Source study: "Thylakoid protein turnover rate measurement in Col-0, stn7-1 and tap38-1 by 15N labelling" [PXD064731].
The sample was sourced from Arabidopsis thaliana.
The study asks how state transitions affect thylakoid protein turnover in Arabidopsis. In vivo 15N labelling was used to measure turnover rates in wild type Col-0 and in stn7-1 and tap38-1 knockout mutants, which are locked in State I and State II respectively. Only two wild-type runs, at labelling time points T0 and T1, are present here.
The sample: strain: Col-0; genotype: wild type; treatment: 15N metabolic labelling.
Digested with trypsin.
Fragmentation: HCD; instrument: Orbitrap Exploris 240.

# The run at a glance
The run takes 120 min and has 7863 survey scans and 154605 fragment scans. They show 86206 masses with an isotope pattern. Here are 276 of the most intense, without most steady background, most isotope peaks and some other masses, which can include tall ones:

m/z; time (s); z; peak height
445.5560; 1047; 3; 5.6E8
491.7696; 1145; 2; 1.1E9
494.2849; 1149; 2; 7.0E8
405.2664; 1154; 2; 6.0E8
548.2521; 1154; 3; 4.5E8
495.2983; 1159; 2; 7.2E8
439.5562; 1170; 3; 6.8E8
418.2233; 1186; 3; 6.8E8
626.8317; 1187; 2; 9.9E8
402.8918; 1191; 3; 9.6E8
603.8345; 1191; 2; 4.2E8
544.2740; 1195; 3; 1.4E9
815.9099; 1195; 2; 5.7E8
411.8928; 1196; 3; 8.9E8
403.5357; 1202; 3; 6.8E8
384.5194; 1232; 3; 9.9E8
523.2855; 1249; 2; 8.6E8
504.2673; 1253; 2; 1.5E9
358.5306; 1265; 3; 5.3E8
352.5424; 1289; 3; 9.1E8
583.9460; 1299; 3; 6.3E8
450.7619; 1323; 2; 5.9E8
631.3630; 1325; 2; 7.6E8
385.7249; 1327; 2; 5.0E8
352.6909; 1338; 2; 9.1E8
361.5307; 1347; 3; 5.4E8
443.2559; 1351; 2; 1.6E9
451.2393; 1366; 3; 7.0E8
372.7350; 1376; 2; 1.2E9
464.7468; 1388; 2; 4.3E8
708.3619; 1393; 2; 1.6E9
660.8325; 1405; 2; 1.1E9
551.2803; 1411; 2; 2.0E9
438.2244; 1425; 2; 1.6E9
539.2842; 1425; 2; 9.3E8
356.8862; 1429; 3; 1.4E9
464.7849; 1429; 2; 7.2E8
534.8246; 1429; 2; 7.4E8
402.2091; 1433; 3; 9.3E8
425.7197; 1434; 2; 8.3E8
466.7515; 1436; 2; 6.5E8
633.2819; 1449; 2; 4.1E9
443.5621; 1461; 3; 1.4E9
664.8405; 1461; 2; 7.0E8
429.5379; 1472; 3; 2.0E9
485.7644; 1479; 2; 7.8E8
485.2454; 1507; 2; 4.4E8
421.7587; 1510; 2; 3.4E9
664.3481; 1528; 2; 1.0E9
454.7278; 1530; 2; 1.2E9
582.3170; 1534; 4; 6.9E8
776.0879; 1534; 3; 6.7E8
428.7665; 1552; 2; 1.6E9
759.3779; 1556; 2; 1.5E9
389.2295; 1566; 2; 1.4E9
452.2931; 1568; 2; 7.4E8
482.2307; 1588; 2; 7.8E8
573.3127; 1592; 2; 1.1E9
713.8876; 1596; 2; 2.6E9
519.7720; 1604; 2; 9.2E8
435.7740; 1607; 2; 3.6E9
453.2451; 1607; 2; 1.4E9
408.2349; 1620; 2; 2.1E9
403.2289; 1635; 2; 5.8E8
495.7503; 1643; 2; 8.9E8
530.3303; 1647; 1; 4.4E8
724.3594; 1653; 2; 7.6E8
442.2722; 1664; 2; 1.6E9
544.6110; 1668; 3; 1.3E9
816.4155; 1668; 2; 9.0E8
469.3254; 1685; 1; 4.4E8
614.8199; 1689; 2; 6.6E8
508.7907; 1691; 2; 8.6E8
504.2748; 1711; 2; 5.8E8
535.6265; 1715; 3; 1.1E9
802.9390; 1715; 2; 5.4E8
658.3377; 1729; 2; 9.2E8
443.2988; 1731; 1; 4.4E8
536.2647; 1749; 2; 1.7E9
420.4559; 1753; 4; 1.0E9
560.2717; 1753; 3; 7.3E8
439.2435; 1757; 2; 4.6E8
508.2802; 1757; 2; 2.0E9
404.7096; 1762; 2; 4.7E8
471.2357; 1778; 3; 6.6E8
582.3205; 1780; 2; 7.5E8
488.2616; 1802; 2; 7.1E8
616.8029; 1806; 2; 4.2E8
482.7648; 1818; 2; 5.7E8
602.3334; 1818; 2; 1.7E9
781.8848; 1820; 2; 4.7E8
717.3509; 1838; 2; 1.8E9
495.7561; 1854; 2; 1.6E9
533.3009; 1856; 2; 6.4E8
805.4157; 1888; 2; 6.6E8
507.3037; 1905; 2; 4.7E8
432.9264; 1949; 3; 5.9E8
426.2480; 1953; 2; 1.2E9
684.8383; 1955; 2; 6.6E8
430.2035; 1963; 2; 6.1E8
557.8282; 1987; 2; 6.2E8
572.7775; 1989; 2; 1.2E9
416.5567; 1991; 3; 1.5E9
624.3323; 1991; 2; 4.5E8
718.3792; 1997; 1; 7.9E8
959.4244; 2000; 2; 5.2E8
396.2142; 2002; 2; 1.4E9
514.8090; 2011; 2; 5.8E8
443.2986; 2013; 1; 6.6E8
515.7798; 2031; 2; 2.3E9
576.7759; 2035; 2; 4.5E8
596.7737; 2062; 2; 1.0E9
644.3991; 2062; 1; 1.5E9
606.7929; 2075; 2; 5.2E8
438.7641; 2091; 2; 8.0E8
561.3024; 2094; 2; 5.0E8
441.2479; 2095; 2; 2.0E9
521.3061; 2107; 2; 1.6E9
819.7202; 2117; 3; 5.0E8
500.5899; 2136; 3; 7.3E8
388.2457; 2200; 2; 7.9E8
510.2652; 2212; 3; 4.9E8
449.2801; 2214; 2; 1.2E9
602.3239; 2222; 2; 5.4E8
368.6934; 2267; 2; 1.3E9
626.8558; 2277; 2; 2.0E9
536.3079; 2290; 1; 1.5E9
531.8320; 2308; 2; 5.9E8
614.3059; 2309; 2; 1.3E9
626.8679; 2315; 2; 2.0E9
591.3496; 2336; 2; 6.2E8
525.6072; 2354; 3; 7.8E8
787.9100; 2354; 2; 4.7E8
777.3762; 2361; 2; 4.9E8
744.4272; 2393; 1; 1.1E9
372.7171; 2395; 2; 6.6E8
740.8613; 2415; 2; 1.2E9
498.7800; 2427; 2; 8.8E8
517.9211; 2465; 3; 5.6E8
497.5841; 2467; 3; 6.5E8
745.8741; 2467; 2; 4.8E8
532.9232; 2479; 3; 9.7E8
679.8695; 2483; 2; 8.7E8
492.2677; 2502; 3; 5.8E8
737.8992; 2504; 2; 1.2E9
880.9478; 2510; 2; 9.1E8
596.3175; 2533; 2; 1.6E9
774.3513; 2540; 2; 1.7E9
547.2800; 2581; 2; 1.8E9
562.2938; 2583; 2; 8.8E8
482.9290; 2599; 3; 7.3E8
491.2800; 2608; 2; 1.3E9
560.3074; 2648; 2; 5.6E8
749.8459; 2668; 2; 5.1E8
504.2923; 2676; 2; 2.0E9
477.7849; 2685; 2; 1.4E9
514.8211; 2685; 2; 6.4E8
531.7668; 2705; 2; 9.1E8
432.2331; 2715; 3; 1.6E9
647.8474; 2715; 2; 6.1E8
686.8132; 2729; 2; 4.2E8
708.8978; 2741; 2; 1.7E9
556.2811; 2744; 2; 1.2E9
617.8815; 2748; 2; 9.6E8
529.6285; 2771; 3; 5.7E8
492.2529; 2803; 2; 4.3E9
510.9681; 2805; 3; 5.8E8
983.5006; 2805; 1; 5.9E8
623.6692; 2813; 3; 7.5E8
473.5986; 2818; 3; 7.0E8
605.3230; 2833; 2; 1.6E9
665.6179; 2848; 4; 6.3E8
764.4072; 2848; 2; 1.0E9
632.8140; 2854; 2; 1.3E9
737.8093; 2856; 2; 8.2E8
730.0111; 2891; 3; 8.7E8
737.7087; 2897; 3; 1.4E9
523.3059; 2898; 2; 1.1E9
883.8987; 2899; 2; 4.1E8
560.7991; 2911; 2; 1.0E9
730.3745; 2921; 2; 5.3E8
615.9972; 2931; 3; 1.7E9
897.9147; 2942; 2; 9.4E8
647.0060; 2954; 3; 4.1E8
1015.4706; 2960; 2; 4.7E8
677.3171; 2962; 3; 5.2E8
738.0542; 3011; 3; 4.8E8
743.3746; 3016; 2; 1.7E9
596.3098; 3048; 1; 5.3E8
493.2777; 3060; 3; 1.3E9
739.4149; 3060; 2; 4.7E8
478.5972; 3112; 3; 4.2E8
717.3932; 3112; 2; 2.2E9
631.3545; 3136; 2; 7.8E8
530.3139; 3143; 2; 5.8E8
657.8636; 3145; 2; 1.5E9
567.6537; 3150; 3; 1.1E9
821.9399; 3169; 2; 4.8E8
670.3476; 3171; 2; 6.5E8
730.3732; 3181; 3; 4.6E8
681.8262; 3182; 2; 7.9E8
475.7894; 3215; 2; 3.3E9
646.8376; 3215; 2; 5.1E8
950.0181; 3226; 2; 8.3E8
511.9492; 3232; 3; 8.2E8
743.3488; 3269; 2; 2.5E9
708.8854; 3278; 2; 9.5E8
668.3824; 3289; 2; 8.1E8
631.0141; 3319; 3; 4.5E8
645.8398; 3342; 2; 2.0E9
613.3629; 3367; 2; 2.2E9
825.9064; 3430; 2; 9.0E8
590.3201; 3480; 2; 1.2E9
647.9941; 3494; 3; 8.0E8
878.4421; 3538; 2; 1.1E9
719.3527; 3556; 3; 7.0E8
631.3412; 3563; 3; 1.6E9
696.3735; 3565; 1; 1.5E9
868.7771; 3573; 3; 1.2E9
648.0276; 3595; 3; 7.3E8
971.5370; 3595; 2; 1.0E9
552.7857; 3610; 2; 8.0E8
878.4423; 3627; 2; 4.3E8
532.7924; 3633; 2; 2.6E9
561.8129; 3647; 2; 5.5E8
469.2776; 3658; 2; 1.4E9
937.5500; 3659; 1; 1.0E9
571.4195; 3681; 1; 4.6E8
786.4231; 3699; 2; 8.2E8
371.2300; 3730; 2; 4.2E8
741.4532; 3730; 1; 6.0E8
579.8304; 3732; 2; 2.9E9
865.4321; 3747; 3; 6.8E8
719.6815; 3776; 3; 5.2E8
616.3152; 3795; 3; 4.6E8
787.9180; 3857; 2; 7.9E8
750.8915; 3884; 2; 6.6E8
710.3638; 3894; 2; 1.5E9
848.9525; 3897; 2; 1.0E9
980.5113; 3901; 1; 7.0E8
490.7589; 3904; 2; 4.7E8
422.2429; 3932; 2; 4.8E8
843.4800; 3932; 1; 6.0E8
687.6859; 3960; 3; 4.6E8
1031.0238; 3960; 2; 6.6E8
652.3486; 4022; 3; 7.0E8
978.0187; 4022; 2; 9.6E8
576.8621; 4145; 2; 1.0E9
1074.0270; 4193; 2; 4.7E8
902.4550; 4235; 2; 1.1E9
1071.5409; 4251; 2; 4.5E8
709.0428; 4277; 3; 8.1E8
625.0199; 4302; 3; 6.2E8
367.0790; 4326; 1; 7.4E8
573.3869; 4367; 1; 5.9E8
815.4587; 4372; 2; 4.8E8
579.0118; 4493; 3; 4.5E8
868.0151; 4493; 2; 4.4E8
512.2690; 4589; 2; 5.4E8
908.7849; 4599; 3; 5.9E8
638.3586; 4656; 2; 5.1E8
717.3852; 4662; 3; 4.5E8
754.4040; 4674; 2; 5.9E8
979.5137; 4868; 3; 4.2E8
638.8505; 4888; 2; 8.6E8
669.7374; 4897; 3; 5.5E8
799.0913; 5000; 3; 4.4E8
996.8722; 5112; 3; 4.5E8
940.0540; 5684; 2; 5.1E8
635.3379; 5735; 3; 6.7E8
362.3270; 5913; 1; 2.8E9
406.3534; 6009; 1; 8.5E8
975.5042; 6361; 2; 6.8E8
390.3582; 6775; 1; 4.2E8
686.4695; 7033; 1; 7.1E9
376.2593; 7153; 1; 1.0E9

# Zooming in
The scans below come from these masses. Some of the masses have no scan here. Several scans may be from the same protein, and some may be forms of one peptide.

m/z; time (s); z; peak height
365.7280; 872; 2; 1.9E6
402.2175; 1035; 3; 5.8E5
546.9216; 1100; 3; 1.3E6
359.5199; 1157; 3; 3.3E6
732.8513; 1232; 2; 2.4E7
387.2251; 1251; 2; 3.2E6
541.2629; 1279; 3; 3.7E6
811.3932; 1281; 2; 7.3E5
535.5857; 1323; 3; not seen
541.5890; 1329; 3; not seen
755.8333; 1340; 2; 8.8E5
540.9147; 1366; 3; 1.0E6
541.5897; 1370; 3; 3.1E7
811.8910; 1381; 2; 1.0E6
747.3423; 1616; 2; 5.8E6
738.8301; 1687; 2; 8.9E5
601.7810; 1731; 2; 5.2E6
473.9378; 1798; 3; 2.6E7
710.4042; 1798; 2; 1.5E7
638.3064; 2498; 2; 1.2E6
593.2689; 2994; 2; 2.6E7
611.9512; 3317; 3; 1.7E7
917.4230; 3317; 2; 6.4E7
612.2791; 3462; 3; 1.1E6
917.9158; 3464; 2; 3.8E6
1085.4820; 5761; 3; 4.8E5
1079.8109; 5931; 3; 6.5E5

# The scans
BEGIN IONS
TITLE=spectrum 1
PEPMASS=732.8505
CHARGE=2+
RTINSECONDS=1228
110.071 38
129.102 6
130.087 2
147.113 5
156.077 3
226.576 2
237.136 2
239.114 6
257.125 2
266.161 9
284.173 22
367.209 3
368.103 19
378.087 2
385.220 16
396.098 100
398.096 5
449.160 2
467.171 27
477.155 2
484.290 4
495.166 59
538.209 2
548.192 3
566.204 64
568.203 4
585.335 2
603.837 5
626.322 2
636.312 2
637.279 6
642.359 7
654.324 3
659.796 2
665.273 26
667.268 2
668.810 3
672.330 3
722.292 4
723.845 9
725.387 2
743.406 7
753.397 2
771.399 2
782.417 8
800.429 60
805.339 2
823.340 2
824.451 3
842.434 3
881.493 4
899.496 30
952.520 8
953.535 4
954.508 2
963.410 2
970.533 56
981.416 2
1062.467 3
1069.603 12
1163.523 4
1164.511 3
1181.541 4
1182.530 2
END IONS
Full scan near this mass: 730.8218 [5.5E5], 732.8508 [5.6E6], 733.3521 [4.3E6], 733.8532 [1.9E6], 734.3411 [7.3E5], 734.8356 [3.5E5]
Matches:
- C[+39.9949]DHVAVGTGTVTHK - moderate
Source protein: Geranylgeranyl diphosphate reductase, chloroplastic (CHLP, Q9CA67), if the peptide is right
Ions assigned:
ion	m/z
b3	396.098
b5	566.204
y8	800.429
b4	495.166
y10	970.533
H immonium	110.071
y9	899.496
a4	467.171
b6	665.273
y2	284.173
a3	368.103
y3	385.220
y11	1069.603
y2-H2O	266.161
precursor-H2O++	723.845
y8-H2O	782.417
y10-H2O	952.520
y6	642.359
y7	743.406
y1-H2O	129.102
int. TH	239.114
a6	637.279
y1	147.113
y12++	603.837
b7	722.292
b12-H2O	1163.523
y9-H2O	881.493
y4	484.290
b11-H2O	1062.467
b5-H2O	548.192
y3-H2O	367.209
y1-NH3	130.087
int. HV	237.136
b4-H2O	477.155
b13++	659.796
a5	538.209
b8	823.340
b3-H2O	378.087
b10-H2O	963.410
b10	981.416
y5	585.335
b8-H2O	805.339

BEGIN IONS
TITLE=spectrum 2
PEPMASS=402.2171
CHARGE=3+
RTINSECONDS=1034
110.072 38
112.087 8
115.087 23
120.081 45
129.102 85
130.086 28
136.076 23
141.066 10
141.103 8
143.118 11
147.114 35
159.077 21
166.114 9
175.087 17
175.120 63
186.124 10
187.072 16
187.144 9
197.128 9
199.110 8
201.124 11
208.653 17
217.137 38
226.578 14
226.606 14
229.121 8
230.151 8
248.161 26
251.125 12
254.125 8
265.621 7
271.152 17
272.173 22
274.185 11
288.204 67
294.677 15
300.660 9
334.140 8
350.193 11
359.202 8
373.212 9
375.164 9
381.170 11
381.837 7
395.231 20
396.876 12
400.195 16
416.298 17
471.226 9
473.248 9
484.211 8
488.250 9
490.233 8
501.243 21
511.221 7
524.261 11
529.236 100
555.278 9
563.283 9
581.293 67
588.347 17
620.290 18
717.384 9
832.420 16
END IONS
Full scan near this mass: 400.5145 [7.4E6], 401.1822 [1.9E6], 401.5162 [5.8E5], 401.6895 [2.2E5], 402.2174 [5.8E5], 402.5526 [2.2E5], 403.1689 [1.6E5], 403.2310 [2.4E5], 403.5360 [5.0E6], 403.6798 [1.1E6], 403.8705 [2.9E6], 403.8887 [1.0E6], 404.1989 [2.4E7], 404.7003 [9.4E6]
Matches:
- KMIDEGDLRK - very high
Source protein: Geranylgeranyl diphosphate reductase, chloroplastic (CHLP, Q9CA67)
Ions assigned:
ion	m/z
y1-H2O	129.102
y1	147.114
y1-NH3	130.086
y5	588.347
y3++	208.653
y3	416.298
y7	832.420
y5++	294.677
y6-H2O++	350.193
b4-NH3	471.226
b4	488.250
y8++	473.248
y6	717.384
R-NH3 immonium	112.087
y6++	359.202

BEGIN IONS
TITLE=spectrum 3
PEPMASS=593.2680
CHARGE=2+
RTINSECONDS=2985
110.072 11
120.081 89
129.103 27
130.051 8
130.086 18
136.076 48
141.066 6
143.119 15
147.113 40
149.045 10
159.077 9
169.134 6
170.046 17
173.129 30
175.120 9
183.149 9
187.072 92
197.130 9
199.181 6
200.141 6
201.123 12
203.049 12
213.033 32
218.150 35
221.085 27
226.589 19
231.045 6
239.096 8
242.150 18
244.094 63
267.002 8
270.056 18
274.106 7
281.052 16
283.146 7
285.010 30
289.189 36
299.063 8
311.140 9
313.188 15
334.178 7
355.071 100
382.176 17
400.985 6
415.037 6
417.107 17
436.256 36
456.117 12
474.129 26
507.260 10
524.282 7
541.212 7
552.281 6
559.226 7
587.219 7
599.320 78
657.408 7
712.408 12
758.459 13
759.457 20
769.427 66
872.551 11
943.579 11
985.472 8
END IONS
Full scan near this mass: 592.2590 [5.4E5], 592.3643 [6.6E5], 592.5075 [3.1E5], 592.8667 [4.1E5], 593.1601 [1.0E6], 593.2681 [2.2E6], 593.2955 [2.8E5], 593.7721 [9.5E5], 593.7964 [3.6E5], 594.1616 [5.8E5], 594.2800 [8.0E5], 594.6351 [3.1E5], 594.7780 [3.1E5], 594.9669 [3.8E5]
Matches:
- C[+39.9949]SGEGIYFAAK - moderate
Source protein: Geranylgeranyl diphosphate reductase, chloroplastic (CHLP, Q9CA67), if the peptide is right
Ions assigned:
ion	m/z
int. GE	187.072
F immonium	120.081
y5	599.320
y7	769.427
int. GEG	244.094
Y immonium	136.076
y1	147.113
y3	289.189
y4	436.256
y2	218.150
b2-H2O	213.033
y1-H2O	129.103
b5	474.129
b3-H2O	270.056
y1-NH3	130.086
b4	417.107
int. YFA	382.176
b5-H2O	456.117
y6	712.408
y2-NH3	201.123
a2	203.049
int. GE-CO	159.077
int. YF	311.140
int. GIY	334.178
int. YF-CO	283.146
b6	587.219
int. SGE	274.106
y2-H2O	200.141
b2	231.045

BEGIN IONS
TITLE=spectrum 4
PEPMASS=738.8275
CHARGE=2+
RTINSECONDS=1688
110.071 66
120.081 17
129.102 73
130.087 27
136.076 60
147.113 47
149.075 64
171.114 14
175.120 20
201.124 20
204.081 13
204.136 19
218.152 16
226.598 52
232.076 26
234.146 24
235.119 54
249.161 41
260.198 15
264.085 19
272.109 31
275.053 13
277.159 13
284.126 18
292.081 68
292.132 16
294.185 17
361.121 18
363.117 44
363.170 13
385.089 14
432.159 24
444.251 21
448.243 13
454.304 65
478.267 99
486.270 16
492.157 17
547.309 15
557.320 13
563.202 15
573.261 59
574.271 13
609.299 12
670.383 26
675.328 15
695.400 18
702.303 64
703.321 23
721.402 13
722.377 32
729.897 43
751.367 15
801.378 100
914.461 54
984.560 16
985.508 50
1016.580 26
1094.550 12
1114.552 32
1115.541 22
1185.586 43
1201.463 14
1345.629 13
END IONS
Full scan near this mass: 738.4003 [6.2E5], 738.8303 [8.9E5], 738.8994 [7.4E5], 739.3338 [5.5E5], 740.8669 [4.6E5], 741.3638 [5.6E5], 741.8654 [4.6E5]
Matches:
- MC[+57.0215]AEAIVEGSQN[-17.0265]GK - moderate
Source protein: Geranylgeranyl diphosphate reductase, chloroplastic (CHLP, Q9CA67), if the peptide is right
Ions assigned:
ion	m/z
y8	801.378
y1-H2O	129.102
b2	292.081
y7	702.303
y6	573.261
y9	914.461
y10	985.508
y1	147.113
b3	363.117
y12	1185.586
y11	1114.552
y1-NH3	130.087
int. C[+57.0215]AEA	432.159
y2	204.136
a2	264.085
int. C[+57.0215]AE	361.121
y3-NH3	284.126
b4	492.157
b5	563.202
y13	1345.629

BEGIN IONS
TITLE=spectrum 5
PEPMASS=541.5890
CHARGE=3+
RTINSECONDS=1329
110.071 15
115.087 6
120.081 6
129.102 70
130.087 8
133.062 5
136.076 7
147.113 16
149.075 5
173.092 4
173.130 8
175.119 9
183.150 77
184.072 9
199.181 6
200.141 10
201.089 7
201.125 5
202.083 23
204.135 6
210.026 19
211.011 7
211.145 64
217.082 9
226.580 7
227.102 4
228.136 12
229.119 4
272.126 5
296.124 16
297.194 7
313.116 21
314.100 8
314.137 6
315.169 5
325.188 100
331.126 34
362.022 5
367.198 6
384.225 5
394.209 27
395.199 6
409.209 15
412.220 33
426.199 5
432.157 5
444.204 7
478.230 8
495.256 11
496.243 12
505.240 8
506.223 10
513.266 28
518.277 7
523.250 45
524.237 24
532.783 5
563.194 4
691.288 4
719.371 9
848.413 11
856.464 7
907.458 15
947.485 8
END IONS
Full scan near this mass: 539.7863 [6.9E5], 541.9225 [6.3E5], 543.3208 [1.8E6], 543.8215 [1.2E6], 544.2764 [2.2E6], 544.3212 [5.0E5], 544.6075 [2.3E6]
Matches:
- MC[+57.0215]AEAIVEGSQN[+0.9840]GKK - moderate
- MC[+57.0215]AEAIVEGSQ[+0.9840]NGKK - very low
Source protein: Geranylgeranyl diphosphate reductase, chloroplastic (CHLP, Q9CA67), if the peptide is right
Ions assigned (top candidate):
ion	m/z
y1-H2O	129.102
y1	147.113
y8	848.413
y7	719.371
y9	947.485
y1-NH3	130.087
b5	563.194

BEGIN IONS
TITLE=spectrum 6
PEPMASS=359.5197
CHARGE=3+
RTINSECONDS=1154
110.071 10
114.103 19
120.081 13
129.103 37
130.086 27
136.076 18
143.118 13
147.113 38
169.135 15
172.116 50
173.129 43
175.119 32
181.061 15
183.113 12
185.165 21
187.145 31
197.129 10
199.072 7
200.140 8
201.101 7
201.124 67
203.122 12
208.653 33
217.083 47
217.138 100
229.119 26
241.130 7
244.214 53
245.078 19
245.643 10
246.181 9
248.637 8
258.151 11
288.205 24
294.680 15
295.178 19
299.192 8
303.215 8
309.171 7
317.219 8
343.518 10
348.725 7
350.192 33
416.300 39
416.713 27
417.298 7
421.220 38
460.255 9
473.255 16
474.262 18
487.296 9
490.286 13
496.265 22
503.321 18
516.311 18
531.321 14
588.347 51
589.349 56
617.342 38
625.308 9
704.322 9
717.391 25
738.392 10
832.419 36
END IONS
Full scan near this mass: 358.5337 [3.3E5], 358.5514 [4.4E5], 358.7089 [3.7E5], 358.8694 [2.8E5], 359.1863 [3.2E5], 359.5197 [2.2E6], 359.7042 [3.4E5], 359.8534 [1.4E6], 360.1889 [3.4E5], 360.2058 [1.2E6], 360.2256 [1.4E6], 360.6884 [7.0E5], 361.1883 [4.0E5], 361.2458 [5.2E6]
Against scan 2, the neutral mass is about 128.09 Da lighter. The peaks in common include scan 2's y1, y3, y3++, y5, y5++, y6, y7 and y8++.
Matches:
- MIDEGDLRK - very high
Source protein: Geranylgeranyl diphosphate reductase, chloroplastic (CHLP, Q9CA67)
Ions assigned:
ion	m/z
a2	217.138
y5	588.347
y3	416.300
y1	147.113
y1-H2O	129.103
y7	832.419
y3++	208.653
y6-H2O++	350.192
y7++	416.713
y1-NH3	130.086
y6	717.391
y8++	473.255
y5++	294.680
y2	303.215
y3-NH3++	200.140

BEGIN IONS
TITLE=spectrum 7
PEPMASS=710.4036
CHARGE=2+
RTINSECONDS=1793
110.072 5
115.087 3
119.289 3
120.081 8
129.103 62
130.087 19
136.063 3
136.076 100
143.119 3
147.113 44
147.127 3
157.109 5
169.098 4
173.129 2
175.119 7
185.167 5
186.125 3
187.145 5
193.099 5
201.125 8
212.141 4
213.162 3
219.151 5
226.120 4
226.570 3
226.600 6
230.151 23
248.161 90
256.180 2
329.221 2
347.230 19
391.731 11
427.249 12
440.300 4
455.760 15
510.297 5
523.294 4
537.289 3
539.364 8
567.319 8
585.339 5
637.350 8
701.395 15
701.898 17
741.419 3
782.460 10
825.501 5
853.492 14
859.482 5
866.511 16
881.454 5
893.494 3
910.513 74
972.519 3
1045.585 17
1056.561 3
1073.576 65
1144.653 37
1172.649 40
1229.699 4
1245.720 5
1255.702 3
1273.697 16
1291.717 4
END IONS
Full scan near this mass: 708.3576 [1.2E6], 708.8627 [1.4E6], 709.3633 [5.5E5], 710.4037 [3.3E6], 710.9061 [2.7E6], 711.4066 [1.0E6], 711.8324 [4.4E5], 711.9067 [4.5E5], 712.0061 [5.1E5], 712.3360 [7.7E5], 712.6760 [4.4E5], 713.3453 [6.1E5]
Matches:
- RVALVGDAAGYVTK - very high
Source protein: Geranylgeranyl diphosphate reductase, chloroplastic (CHLP, Q9CA67)
Ions assigned:
ion	m/z
Y immonium	136.076
y2	248.161
b10	910.513
b11	1073.576
y1-H2O	129.103
y1	147.113
b12	1172.649
a12	1144.653
y2-H2O	230.151
y1-NH3	130.087
y3	347.230
a11	1045.585
precursor-NH3++	701.898
b13	1273.697
precursor-H2O++	701.395
b10++	455.760
b9	853.492
b9++	427.249
b8++	391.731
b8	782.460
int. VT	201.125
b13++	637.350
y5	567.319
b5	539.364
int. LV-CO	185.167
a9	825.501
y4	510.297
b4	440.300
b11++	537.289
int. LV	213.162
b10-NH3	893.494
y3-H2O	329.221
int. VT-CO	173.129
b2	256.180

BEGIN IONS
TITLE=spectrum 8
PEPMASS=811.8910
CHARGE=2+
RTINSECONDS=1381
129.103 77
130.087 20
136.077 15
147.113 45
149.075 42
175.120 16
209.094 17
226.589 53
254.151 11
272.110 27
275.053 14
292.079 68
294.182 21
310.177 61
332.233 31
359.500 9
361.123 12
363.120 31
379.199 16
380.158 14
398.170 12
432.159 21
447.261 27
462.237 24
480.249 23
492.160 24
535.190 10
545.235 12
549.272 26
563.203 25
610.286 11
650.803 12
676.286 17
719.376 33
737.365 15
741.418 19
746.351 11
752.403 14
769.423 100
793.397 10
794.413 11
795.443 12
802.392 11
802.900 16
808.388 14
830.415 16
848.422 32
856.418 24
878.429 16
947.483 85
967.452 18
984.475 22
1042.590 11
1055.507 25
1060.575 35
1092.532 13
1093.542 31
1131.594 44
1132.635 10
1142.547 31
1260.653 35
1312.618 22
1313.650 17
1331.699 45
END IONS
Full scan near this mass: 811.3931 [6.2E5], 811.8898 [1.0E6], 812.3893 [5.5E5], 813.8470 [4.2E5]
Matches:
- MC[+57.0215]AEAIVEGSQN[+0.9840]GKK - high
Source protein: Geranylgeranyl diphosphate reductase, chloroplastic (CHLP, Q9CA67)
Ions assigned:
ion	m/z
y9	947.483
y1-H2O	129.103
b2	292.079
y1	147.113
y13	1331.699
y11	1131.594
y10	1060.575
y12	1260.653
y7	719.376
y8	848.422
y3	332.233
b3	363.120
y4	447.261
b5	563.203
b4	492.160
int. C[+57.0215]AEA	432.159
y1-NH3	130.087
b6	676.286
y8-H2O	830.415
y14-H2O++	737.365
int. C[+57.0215]AE	361.123
y14++	746.351

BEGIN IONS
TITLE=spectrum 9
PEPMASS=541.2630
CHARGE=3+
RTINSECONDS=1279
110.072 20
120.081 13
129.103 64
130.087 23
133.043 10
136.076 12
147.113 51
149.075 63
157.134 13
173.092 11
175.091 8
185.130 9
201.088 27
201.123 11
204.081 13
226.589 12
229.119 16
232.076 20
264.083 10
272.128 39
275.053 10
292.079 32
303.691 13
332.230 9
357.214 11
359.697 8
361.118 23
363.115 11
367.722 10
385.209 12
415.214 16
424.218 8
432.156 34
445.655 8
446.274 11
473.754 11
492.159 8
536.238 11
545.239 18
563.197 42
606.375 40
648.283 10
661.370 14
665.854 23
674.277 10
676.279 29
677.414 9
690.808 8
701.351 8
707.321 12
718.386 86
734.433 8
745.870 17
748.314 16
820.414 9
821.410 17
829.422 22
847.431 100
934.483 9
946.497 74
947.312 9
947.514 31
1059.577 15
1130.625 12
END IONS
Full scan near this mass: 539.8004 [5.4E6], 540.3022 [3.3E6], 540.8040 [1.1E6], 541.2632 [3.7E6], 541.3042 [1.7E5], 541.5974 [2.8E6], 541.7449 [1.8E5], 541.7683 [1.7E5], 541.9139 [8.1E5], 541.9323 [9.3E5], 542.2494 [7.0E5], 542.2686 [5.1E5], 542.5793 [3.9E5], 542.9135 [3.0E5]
Compared with scan 8, this peptide measures about 1.00 Da lighter. The peaks in common include scan 8's b2, b3, b4, b5, b6, y1 and y3. Shifted by that mass: scan 8's y7 to 718.386, y8 to 847.431, y9 to 946.497, y10 to 1059.577.
Matches:
- MC[+57.0215]AEAIVEGSQNGKK - very high
Source protein: Geranylgeranyl diphosphate reductase, chloroplastic (CHLP, Q9CA67)
Ions assigned:
ion	m/z
y8	847.431
y7	718.386
y9	946.497
y1-H2O	129.103
y1	147.113
b5	563.197
int. C[+57.0215]AEA	432.156
b2	292.079
b6	676.279
int. AE	201.088
int. C[+57.0215]AE	361.118
y1-NH3	130.087
y13++	665.854
y8-H2O	829.422
int. C[+57.0215]A	232.076
y14++	745.870
y8-H2O++	415.214
int. VE	229.119
y10	1059.577
y6	661.370
int. AI-CO	157.134
int. C[+57.0215]A-CO	204.081
y11	1130.625
int. AEAI	385.209
y4	446.274
y9++	473.754
int. VE-CO	201.123
int. AE-CO	173.092
b3	363.115
C(cam) immonium	133.043
a6	648.283
a2	264.083
y3	332.230
int. AI	185.130
b4	492.159
y7++	359.697
y8++	424.218

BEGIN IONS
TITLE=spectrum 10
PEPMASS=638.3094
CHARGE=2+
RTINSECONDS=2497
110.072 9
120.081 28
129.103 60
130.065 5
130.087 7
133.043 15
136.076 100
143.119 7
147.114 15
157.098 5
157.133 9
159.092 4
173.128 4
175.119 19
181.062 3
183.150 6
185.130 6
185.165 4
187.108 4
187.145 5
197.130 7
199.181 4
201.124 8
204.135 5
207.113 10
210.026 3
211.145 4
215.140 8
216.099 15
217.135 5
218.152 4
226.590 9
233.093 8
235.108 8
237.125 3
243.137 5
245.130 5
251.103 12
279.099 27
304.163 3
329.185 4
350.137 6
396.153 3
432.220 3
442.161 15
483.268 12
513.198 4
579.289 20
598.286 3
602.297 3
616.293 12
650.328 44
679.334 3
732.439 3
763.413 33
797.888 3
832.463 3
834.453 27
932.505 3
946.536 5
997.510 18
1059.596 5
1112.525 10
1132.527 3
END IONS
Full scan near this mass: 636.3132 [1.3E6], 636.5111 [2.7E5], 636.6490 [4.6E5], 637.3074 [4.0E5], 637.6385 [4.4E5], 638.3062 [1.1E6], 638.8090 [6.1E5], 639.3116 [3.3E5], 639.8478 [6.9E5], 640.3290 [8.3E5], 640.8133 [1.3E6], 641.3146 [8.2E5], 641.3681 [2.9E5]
Matches:
- YDYAIAFQER - very high
Source protein: Geranylgeranyl diphosphate reductase, chloroplastic (CHLP, Q9CA67)
Ions assigned:
ion	m/z
Y immonium	136.076
y5	650.328
y6	763.413
F immonium	120.081
b2	279.099
y7	834.453
y4	579.289
y1	175.119
y8	997.510
b3	442.161
a2	251.103
y9	1112.525
int. YA-CO	207.113
int. AI-CO	157.133
int. YA	235.108
int. DYA	350.137
int. AI	185.130
b4	513.198
y2	304.163
y3	432.220

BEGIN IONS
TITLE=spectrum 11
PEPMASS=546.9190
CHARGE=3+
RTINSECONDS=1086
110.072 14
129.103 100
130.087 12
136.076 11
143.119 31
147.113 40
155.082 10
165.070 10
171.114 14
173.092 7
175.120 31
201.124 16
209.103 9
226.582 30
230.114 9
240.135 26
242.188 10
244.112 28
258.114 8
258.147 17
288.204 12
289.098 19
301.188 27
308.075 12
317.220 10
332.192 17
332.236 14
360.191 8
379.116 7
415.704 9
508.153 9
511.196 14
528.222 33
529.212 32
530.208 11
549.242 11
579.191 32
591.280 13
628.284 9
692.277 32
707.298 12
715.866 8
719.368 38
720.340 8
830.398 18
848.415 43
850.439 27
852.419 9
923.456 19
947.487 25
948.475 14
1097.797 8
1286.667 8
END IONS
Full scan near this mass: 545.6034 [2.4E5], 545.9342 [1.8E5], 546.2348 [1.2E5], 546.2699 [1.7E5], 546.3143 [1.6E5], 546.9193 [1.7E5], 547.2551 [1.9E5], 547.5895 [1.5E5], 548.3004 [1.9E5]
Compared with scan 8, the neutral mass is about 15.97 Da heavier. The peaks in common include scan 8's y1, y3, y7, y8 and y9.
Matches:
- M[+15.9949]C[+57.0215]AEAIVEGSQN[+0.9840]GKK - high
- M[+15.9949]C[+57.0215]AEAIVEGSQ[+0.9840]NGKK - very low
Source protein: Geranylgeranyl diphosphate reductase, chloroplastic (CHLP, Q9CA67)
Ions assigned (top candidate):
ion	m/z
y1-H2O	129.103
y8	848.415
y1	147.113
y7	719.368
b5	579.191
b6	692.277
y9	947.487
y8-H2O	830.398
y3	332.236
b2	308.075
y1-NH3	130.087
y8-H2O++	415.704
b6-CH4SO	628.284
b4	508.153
y7++	360.191
b3	379.116

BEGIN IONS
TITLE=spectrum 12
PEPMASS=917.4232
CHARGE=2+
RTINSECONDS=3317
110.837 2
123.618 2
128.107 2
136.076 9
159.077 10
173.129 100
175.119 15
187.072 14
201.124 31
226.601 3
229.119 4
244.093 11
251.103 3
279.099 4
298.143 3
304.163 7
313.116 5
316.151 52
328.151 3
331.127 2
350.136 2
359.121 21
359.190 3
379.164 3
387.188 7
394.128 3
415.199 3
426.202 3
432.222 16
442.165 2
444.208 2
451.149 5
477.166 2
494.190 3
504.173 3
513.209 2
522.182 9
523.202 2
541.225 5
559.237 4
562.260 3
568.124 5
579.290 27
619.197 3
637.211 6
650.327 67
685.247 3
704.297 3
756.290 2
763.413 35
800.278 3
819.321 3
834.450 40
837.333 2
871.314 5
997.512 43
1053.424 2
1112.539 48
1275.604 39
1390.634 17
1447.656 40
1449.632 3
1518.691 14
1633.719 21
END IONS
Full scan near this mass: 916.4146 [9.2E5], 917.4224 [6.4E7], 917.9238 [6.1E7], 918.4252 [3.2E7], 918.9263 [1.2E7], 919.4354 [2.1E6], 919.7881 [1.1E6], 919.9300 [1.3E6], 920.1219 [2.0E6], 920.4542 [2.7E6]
Compared with scan 10, this peptide measures about 558.23 Da heavier. Recurring here: that scan's y2, y3, y4, y5, y6, y7, y8 and y9. Shifted by that mass: scan 10's b2 to 837.333 (b8 here).
Matches:
- SIDAGDYDYAIAFQER - very high
Source protein: Geranylgeranyl diphosphate reductase, chloroplastic (CHLP, Q9CA67)
Ions assigned:
ion	m/z
a2	173.129
y5	650.327
b3	316.151
y9	1112.539
y8	997.512
y7	834.450
y12	1447.656
y10	1275.604
y6	763.413
b2	201.124
y4	579.290
int. DAGD	359.121
y14	1633.719
y11	1390.634
y3	432.222
y1	175.119
y13	1518.691
int. DA	187.072
int. DAG	244.093
int. DA-CO	159.077
Y immonium	136.076
y2	304.163
b4	387.188
b6-H2O	541.225
int. GDYD	451.149
b6	559.237
int. DY	279.099
int. ID	229.119
b5-H2O	426.202
int. DY-CO	251.103
y4-NH3	562.260
y3-NH3	415.199
b8-H2O	819.321
b3-H2O	298.143
int. DYD	394.128
b7-H2O	704.297
int. DYA	350.136
b5	444.208
b10-H2O	1053.424
b8	837.333
int. YDY	442.165

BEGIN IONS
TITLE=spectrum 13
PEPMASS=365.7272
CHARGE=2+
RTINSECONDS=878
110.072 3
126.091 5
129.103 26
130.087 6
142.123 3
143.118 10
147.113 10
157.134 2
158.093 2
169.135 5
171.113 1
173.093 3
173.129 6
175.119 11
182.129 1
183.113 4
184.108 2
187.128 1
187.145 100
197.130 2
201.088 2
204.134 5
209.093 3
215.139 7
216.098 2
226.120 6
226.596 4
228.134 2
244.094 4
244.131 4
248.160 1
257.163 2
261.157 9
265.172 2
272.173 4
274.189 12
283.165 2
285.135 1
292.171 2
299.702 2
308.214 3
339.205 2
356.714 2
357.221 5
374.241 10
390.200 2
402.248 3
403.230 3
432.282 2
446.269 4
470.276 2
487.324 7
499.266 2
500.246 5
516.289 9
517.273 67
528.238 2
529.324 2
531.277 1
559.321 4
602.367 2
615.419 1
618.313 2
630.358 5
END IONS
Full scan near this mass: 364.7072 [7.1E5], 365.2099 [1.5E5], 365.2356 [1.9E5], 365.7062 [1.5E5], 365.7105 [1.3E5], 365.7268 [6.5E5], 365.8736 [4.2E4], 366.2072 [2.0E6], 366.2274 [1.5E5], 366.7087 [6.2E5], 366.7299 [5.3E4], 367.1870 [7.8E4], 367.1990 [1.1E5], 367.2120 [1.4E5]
Matches:
- DKILGGK - very high
Source protein: Geranylgeranyl diphosphate reductase, chloroplastic (CHLP, Q9CA67)
Ions assigned:
ion	m/z
y1-H2O	129.103
y1	147.113
y4	374.241
y3	261.157
y5	487.324
y1-NH3	130.087
b2-H2O	226.120
y2	204.134
b2	244.131
y6++	308.214
y6-NH3++	299.702
b3-H2O	339.205
y6	615.419

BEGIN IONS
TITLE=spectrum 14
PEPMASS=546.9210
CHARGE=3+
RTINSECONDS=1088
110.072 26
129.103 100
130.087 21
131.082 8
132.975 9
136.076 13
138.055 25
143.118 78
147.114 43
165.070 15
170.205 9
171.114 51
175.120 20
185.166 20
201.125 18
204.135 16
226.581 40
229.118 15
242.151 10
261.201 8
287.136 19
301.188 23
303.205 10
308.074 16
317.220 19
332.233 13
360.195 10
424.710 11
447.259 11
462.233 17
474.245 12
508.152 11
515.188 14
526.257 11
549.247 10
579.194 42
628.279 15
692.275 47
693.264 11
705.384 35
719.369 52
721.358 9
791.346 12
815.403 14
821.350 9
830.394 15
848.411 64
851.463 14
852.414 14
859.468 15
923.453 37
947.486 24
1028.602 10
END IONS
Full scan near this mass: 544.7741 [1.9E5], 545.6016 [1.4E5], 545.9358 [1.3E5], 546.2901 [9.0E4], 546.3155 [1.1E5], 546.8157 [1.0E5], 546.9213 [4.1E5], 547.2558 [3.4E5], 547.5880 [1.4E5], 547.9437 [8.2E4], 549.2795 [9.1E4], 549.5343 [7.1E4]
Same precursor as scan 11 and at about the same time. Shared peaks include that scan's b5, b6, y1, y3, y7, y7++, y8 and y9.
Matches:
- M[+15.9949]C[+57.0215]AEAIVEGSQN[+0.9840]GKK - very high
Source protein: Geranylgeranyl diphosphate reductase, chloroplastic (CHLP, Q9CA67)
Ions assigned:
ion	m/z
y1-H2O	129.103
y8	848.411
y7	719.369
b6	692.275
y1	147.114
b5	579.194
y9	947.486
y1-NH3	130.087
b2	308.074
b6-CH4SO	628.279
y8-H2O	830.394
y3	332.233
y9++	474.245
b7	791.346
y8++	424.710
y4	447.259
b4	508.152
y7++	360.195

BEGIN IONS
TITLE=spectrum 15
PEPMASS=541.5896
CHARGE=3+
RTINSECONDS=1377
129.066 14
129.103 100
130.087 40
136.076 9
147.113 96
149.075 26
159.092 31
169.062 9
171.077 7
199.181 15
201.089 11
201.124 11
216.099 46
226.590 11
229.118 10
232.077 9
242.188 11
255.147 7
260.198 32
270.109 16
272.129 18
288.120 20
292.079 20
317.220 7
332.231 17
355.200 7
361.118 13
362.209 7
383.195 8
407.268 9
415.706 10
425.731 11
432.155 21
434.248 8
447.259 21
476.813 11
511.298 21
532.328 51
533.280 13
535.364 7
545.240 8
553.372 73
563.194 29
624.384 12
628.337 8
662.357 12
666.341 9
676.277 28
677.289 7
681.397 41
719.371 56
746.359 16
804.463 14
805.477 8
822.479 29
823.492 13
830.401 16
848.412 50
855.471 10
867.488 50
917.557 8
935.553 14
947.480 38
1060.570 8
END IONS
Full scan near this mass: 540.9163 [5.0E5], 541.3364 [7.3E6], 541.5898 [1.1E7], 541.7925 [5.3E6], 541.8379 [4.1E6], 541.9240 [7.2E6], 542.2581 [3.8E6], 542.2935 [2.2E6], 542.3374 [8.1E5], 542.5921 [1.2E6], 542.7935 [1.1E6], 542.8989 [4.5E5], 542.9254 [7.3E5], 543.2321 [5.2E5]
The same neutral mass as scan 8, at another charge and at about the same time. Recurring here: scan 8's y1, y3, y4, y7, y8, y9, y10 and y14++.
Matches:
- MC[+57.0215]AEAIVEGSQN[+0.9840]GKK - very high
Source protein: Geranylgeranyl diphosphate reductase, chloroplastic (CHLP, Q9CA67)
Ions assigned:
ion	m/z
y1-H2O	129.103
y1	147.113
y7	719.371
y8	848.412
y1-NH3	130.087
y9	947.480
b5	563.194
b6	676.277
int. C[+57.0215]AEA	432.155
y4	447.259
b2	292.079
y3	332.231
y14++	746.359
y8-H2O	830.401
int. C[+57.0215]AE	361.118
y6	662.357
y8-H2O++	415.706
y13++	666.341
y10	1060.570

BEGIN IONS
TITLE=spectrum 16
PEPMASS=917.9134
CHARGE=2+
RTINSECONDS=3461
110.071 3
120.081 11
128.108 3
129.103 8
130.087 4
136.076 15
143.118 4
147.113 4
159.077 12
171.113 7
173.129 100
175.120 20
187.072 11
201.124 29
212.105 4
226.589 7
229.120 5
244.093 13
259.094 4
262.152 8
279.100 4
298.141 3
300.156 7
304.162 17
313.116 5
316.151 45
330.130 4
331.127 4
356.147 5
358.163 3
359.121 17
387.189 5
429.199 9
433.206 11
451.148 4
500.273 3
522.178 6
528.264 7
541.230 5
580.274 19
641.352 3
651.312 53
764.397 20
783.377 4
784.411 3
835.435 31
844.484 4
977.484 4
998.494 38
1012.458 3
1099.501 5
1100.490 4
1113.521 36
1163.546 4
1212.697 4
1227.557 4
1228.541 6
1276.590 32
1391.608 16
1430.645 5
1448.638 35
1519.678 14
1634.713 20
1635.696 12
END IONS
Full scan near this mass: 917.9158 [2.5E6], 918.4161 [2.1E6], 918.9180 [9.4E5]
Compared with scan 12, this peptide measures about 0.98 Da heavier. The peaks in common include that scan's b2, b3, b4, y1 and y2. Shifted by that mass: that scan's y3 to 433.206, y4 to 580.274, y5 to 651.312, y6 to 764.397, y7 to 835.435.
Matches:
- SIDAGDYDYAIAFQ[+0.9840]ER - very high
Source protein: Geranylgeranyl diphosphate reductase, chloroplastic (CHLP, Q9CA67)
Ions assigned:
ion	m/z
a2	173.129
y5	651.312
b3	316.151
y8	998.494
y9	1113.521
y12	1448.638
y10	1276.590
y7	835.435
b2	201.124
y6	764.397
y1	175.120
y14	1634.713
y4	580.274
int. DAGD	359.121
y2	304.162
y11	1391.608
Y immonium	136.076
y13	1519.678
int. DAG	244.093
int. DA-CO	159.077
y3	433.206
int. DA	187.072
F immonium	120.081
int. IDA	300.156
int. ID	229.120
b4	387.189
b6-H2O	541.230
int. DY	279.100
int. Q[+0.9840]E	259.094
int. GDYD	451.148
b3-H2O	298.141

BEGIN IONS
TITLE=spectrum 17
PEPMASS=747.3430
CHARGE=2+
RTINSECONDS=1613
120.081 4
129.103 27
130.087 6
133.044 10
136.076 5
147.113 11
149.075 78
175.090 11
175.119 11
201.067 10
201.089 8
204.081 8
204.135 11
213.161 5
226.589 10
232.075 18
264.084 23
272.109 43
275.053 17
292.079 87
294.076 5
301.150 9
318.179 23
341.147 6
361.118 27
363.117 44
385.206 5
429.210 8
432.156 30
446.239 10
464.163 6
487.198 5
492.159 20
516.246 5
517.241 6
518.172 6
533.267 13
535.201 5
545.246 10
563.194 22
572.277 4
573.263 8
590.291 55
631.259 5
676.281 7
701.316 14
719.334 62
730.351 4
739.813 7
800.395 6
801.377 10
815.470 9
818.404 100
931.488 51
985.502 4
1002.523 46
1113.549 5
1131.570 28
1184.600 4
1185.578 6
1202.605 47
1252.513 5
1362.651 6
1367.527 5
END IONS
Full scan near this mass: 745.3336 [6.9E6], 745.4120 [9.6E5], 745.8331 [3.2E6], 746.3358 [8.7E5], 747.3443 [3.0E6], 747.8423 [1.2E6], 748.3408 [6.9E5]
Relative to scan 9, this peptide measures about 128.10 Da lighter. Shared peaks include scan 9's b2, b3, b4, b5, b6 and y1. Moved by the same mass: that scan's y3 to 204.135 (y2 here), y4 to 318.179 (y3 here), y6 to 533.267 (y5 here), y7 to 590.291 (y6 here), y8 to 719.334 (y7 here).
Matches:
- MC[+57.0215]AEAIVEGSQNGK - very high
Source protein: Geranylgeranyl diphosphate reductase, chloroplastic (CHLP, Q9CA67)
Ions assigned:
ion	m/z
y8	818.404
b2	292.079
y7	719.334
y6	590.291
y9	931.488
y12	1202.605
y10	1002.523
b3	363.117
int. C[+57.0215]AEA	432.156
y11	1131.570
int. C[+57.0215]AE	361.118
y1-H2O	129.103
a2	264.084
y3	318.179
b5	563.194
b4	492.159
int. C[+57.0215]A	232.075
y5	533.267
y1	147.113
y2	204.135
C(cam) immonium	133.044
y8-NH3	801.377
y4	446.239
y3-NH3	301.150
y4-NH3	429.210
int. C[+57.0215]A-CO	204.081
int. AE	201.089
y6-NH3	573.263
b6	676.281
a4	464.163
y1-NH3	130.087
y8-H2O	800.395
y12-NH3	1185.578
a5	535.201
y11-H2O	1113.549
y5-NH3	516.246
int. IV	213.161
y12-H2O	1184.600
y6-H2O	572.277
y10-NH3	985.502

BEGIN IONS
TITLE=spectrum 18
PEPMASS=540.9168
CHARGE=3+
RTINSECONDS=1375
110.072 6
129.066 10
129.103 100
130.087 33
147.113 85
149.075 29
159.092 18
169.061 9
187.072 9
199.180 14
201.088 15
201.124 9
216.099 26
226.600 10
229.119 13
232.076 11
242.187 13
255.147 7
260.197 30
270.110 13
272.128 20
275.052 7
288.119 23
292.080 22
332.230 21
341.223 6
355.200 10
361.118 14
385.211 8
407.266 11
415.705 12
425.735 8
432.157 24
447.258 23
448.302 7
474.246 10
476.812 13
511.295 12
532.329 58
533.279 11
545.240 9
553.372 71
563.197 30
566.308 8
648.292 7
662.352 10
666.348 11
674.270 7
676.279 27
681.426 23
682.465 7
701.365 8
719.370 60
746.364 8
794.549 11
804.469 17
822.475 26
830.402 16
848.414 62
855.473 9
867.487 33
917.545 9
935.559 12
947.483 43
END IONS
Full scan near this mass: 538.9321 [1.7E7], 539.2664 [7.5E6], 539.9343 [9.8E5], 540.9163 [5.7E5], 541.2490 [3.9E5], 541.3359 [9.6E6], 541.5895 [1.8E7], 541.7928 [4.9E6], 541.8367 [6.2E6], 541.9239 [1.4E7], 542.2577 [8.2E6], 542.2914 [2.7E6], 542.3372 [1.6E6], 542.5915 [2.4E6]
Matches:
- M[+15.9949]C[+57.0215]AEAIVEGSQN[-17.0265]GKK - very low
- EAQAQMNEELSGWK - very low
- M[+15.9949]C[+57.0215]AEAIVEGSQ[-17.0265]NGKK - very low
Source protein: Geranylgeranyl diphosphate reductase, chloroplastic (CHLP, Q9CA67), if the peptide is right
Ions assigned (top candidate):
ion	m/z
y1-H2O	129.103
y1	147.113
y1-NH3	130.087
y3	332.230
y8	830.402
y8++	415.705
y7	701.365
b6-H2O	674.270

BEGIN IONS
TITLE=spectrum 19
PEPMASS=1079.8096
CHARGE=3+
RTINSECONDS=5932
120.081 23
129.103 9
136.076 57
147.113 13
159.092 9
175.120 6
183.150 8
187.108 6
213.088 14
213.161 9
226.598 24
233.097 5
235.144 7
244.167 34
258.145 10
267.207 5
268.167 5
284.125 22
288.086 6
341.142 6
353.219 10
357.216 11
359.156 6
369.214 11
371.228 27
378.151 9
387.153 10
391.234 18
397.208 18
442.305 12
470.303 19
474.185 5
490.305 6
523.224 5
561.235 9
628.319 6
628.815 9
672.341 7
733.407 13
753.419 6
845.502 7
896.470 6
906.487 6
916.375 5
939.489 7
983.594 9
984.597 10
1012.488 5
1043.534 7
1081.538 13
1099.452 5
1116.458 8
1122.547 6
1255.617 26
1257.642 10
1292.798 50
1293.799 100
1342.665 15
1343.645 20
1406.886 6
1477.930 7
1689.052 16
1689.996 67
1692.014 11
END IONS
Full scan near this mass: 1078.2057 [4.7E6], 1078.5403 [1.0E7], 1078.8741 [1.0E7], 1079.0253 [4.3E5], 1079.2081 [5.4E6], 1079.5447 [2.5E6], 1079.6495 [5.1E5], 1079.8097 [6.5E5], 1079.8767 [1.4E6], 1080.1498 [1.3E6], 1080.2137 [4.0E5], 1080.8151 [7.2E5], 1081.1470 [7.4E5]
Matches:
- MTYYEDLAEMYVGDDVSPDFYGWVFPK - high
Source protein: Geranylgeranyl diphosphate reductase, chloroplastic (CHLP, Q9CA67)
Ions assigned:
ion	m/z
Y immonium	136.076
y2	244.167
y10	1255.617
F immonium	120.081
y3	391.234
y11	1342.665
y6	733.407
y1	147.113
int. VGDD	387.153
W immonium	159.092
b3-H2O	378.151
y1-H2O	129.103
y10++ iso1	628.815
b9	1116.458
y8	1043.534
y10++	628.319
y7	896.470
int. GDD	288.086
y4	490.305
b2	233.097
b7	916.375
int. EMYV	523.224

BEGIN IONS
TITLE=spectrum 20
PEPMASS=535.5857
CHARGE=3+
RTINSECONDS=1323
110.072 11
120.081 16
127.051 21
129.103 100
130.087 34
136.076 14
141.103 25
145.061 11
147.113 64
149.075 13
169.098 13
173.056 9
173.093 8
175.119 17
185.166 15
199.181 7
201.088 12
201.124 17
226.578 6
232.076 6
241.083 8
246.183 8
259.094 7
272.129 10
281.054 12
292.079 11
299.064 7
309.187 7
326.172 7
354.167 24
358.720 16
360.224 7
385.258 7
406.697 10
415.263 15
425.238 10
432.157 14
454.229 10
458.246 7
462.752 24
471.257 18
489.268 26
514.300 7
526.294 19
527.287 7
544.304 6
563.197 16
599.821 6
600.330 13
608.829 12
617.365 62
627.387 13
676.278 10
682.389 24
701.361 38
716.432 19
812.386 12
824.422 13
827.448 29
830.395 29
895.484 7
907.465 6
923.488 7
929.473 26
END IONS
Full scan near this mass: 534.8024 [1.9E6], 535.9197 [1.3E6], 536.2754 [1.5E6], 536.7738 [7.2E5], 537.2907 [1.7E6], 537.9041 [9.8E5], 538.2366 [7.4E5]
Matches:
- MC[+57.0215]AEAIVEGSQN[-17.0265]GKK - very low
- MC[+57.0215]AEAIVEGSQ[-17.0265]NGKK - very low
Source protein: Geranylgeranyl diphosphate reductase, chloroplastic (CHLP, Q9CA67), if the peptide is right
Ions assigned (top candidate):
ion	m/z
y1-H2O	129.103
y1	147.113
y7	701.361
y1-NH3	130.087
y8	830.395
y9	929.473
b5	563.197
int. C[+57.0215]AEA	432.157
y8-H2O	812.386
b2	292.079
b6	676.278
y8-H2O++	406.697

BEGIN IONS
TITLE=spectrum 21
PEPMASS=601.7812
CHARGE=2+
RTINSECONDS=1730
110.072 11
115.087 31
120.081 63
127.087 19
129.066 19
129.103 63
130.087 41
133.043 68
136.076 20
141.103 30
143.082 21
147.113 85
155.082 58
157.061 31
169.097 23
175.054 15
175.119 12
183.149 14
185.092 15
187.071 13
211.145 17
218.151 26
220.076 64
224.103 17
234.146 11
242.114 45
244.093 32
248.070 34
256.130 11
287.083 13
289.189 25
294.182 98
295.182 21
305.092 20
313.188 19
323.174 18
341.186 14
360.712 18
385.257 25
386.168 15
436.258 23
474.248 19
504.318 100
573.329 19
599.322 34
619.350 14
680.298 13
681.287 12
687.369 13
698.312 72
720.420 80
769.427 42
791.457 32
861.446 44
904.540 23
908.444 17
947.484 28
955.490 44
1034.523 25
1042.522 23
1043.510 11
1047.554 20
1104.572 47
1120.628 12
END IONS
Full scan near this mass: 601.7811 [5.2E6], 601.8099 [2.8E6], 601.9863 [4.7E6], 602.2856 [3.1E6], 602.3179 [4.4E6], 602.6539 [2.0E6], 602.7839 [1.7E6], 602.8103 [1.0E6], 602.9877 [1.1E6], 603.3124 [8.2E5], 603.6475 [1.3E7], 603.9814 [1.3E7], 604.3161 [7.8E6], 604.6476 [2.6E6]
Matches:
- C[+57.0215]SGEGIYFAAK - very high
Source protein: Geranylgeranyl diphosphate reductase, chloroplastic (CHLP, Q9CA67)
Ions assigned:
ion	m/z
y1	147.113
a1	133.043
a2	220.076
F immonium	120.081
y1-H2O	129.103
y9	955.490
y7	769.427
y1-NH3	130.087
y5	599.322
b2	248.070
int. GEG	244.093
y2	218.151
y3	289.189
y10	1042.522
y4	436.258
Y immonium	136.076
b3	305.092
b3-H2O	287.083
Another precursor seems to contribute: AAQDIANSELAPTHPIR (3+, m/z 601.99): b2 143.082, y1 175.119, y3 385.257, b4 386.168, y6 720.420, y7 791.457, y8 904.540

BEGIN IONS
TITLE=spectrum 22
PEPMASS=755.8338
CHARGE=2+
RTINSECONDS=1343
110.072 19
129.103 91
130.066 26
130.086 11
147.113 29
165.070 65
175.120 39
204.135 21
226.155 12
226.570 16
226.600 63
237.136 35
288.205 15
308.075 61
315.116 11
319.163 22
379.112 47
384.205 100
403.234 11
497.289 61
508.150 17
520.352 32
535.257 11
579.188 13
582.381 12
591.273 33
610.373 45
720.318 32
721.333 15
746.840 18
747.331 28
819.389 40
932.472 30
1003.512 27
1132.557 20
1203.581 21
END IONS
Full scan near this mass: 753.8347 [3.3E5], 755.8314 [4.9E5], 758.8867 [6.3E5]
Compared with scan 11, the neutral mass is about 128.08 Da lighter. The peaks in common include scan 11's b2, b3, b4, b5 and y1. Shifted by that mass: scan 11's y7 to 591.273 (y6 here), y8 to 720.318 (y7 here), y9 to 819.389 (y8 here).
Matches:
- M[+15.9949]C[+57.0215]AEAIVEGSQN[+0.9840]GK - very high
Source protein: Geranylgeranyl diphosphate reductase, chloroplastic (CHLP, Q9CA67)
Ions assigned:
ion	m/z
y1-H2O	129.103
b2	308.075
b3	379.112
y8	819.389
y6	591.273
y7	720.318
y9	932.472
y1	147.113
precursor-NH3++	747.331
y10	1003.512
y3	319.163
y12	1203.581
y2	204.135
y11	1132.557
b4	508.150
b5	579.188
y1-NH3	130.086

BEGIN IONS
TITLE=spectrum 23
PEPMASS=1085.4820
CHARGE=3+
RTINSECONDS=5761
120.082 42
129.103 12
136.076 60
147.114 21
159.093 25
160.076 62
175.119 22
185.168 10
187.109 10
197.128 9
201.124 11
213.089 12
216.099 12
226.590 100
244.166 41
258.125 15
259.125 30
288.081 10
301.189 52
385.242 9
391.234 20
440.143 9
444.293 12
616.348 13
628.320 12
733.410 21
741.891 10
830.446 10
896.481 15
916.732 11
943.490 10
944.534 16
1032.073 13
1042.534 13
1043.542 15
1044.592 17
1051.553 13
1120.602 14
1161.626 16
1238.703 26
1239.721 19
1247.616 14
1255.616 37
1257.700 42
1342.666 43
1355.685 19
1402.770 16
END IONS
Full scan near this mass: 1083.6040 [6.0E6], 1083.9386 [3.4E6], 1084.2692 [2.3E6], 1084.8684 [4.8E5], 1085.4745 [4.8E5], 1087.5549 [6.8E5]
Matches:
- MTYYEDLAEM[+15.9949]YVGDDVSPDFYGWVFPK isolated at M+1 - moderate
- M[+15.9949]TYYEDLAEMYVGDDVSPDFYGWVFPK isolated at M+1 - very low
Source protein: Geranylgeranyl diphosphate reductase, chloroplastic (CHLP, Q9CA67)
Ions assigned (top candidate):
ion	m/z
Y immonium	136.076
y11	1342.666
F immonium	120.082
y2	244.166
y10	1255.616
W immonium	159.093
y6	733.410
y1	147.114
y3	391.234
y8	1043.542
y7	896.481
y1-H2O	129.103
y10++	628.320

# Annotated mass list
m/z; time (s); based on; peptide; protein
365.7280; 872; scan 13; DKILGGK; CHLP
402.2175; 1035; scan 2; KMIDEGDLRK; CHLP
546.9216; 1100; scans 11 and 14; M[+15.9949]C[+57.0215]AEAIVEGSQN[+0.9840]GKK; CHLP
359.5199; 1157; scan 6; MIDEGDLRK; CHLP
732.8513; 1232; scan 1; C[+39.9949]DHVAVGTGTVTHK (uncertain); CHLP, if the peptide is right
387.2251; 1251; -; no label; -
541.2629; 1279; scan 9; MC[+57.0215]AEAIVEGSQNGKK; CHLP
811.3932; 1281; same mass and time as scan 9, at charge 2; MC[+57.0215]AEAIVEGSQNGKK; CHLP
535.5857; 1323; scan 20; MC[+57.0215]AEAIVEGSQN[-17.0265]GKK (only a guess); CHLP, if the peptide is right
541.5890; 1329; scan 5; MC[+57.0215]AEAIVEGSQN[+0.9840]GKK (uncertain); CHLP, if the peptide is right
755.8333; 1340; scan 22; M[+15.9949]C[+57.0215]AEAIVEGSQN[+0.9840]GK; CHLP
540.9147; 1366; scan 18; M[+15.9949]C[+57.0215]AEAIVEGSQN[-17.0265]GKK (only a guess); CHLP, if the peptide is right
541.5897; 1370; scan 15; MC[+57.0215]AEAIVEGSQN[+0.9840]GKK; CHLP
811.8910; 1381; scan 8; MC[+57.0215]AEAIVEGSQN[+0.9840]GKK; CHLP
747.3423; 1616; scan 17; MC[+57.0215]AEAIVEGSQNGK; CHLP
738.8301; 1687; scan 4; MC[+57.0215]AEAIVEGSQN[-17.0265]GK (uncertain); CHLP, if the peptide is right
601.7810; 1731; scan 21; C[+57.0215]SGEGIYFAAK; CHLP
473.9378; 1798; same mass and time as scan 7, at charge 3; RVALVGDAAGYVTK; CHLP
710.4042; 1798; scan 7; RVALVGDAAGYVTK; CHLP
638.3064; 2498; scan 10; YDYAIAFQER; CHLP
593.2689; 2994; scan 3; C[+39.9949]SGEGIYFAAK (uncertain); CHLP, if the peptide is right
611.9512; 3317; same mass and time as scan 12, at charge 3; SIDAGDYDYAIAFQER; CHLP
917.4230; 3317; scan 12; SIDAGDYDYAIAFQER; CHLP
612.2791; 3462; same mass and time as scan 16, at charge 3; SIDAGDYDYAIAFQ[+0.9840]ER; CHLP
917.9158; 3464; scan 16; SIDAGDYDYAIAFQ[+0.9840]ER; CHLP
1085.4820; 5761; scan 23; MTYYEDLAEM[+15.9949]YVGDDVSPDFYGWVFPK isolated at M+1 (site uncertain); CHLP
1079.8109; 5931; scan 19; MTYYEDLAEMYVGDDVSPDFYGWVFPK; CHLP

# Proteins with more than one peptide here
- Scans 2, 6, 7, 8, 9, 10, 11, 12, 13, 14, 15, 16, 17, 19, 21, 22 and 23: 10 peptides of Geranylgeranyl diphosphate reductase, chloroplastic (CHLP, Q9CA67). These scans cover residues 221-236, 244-270, 300-306, 327-351 and 355-378 of its 467 residues. Scans 1, 3, 4, 5, 18 and 20 may belong here too.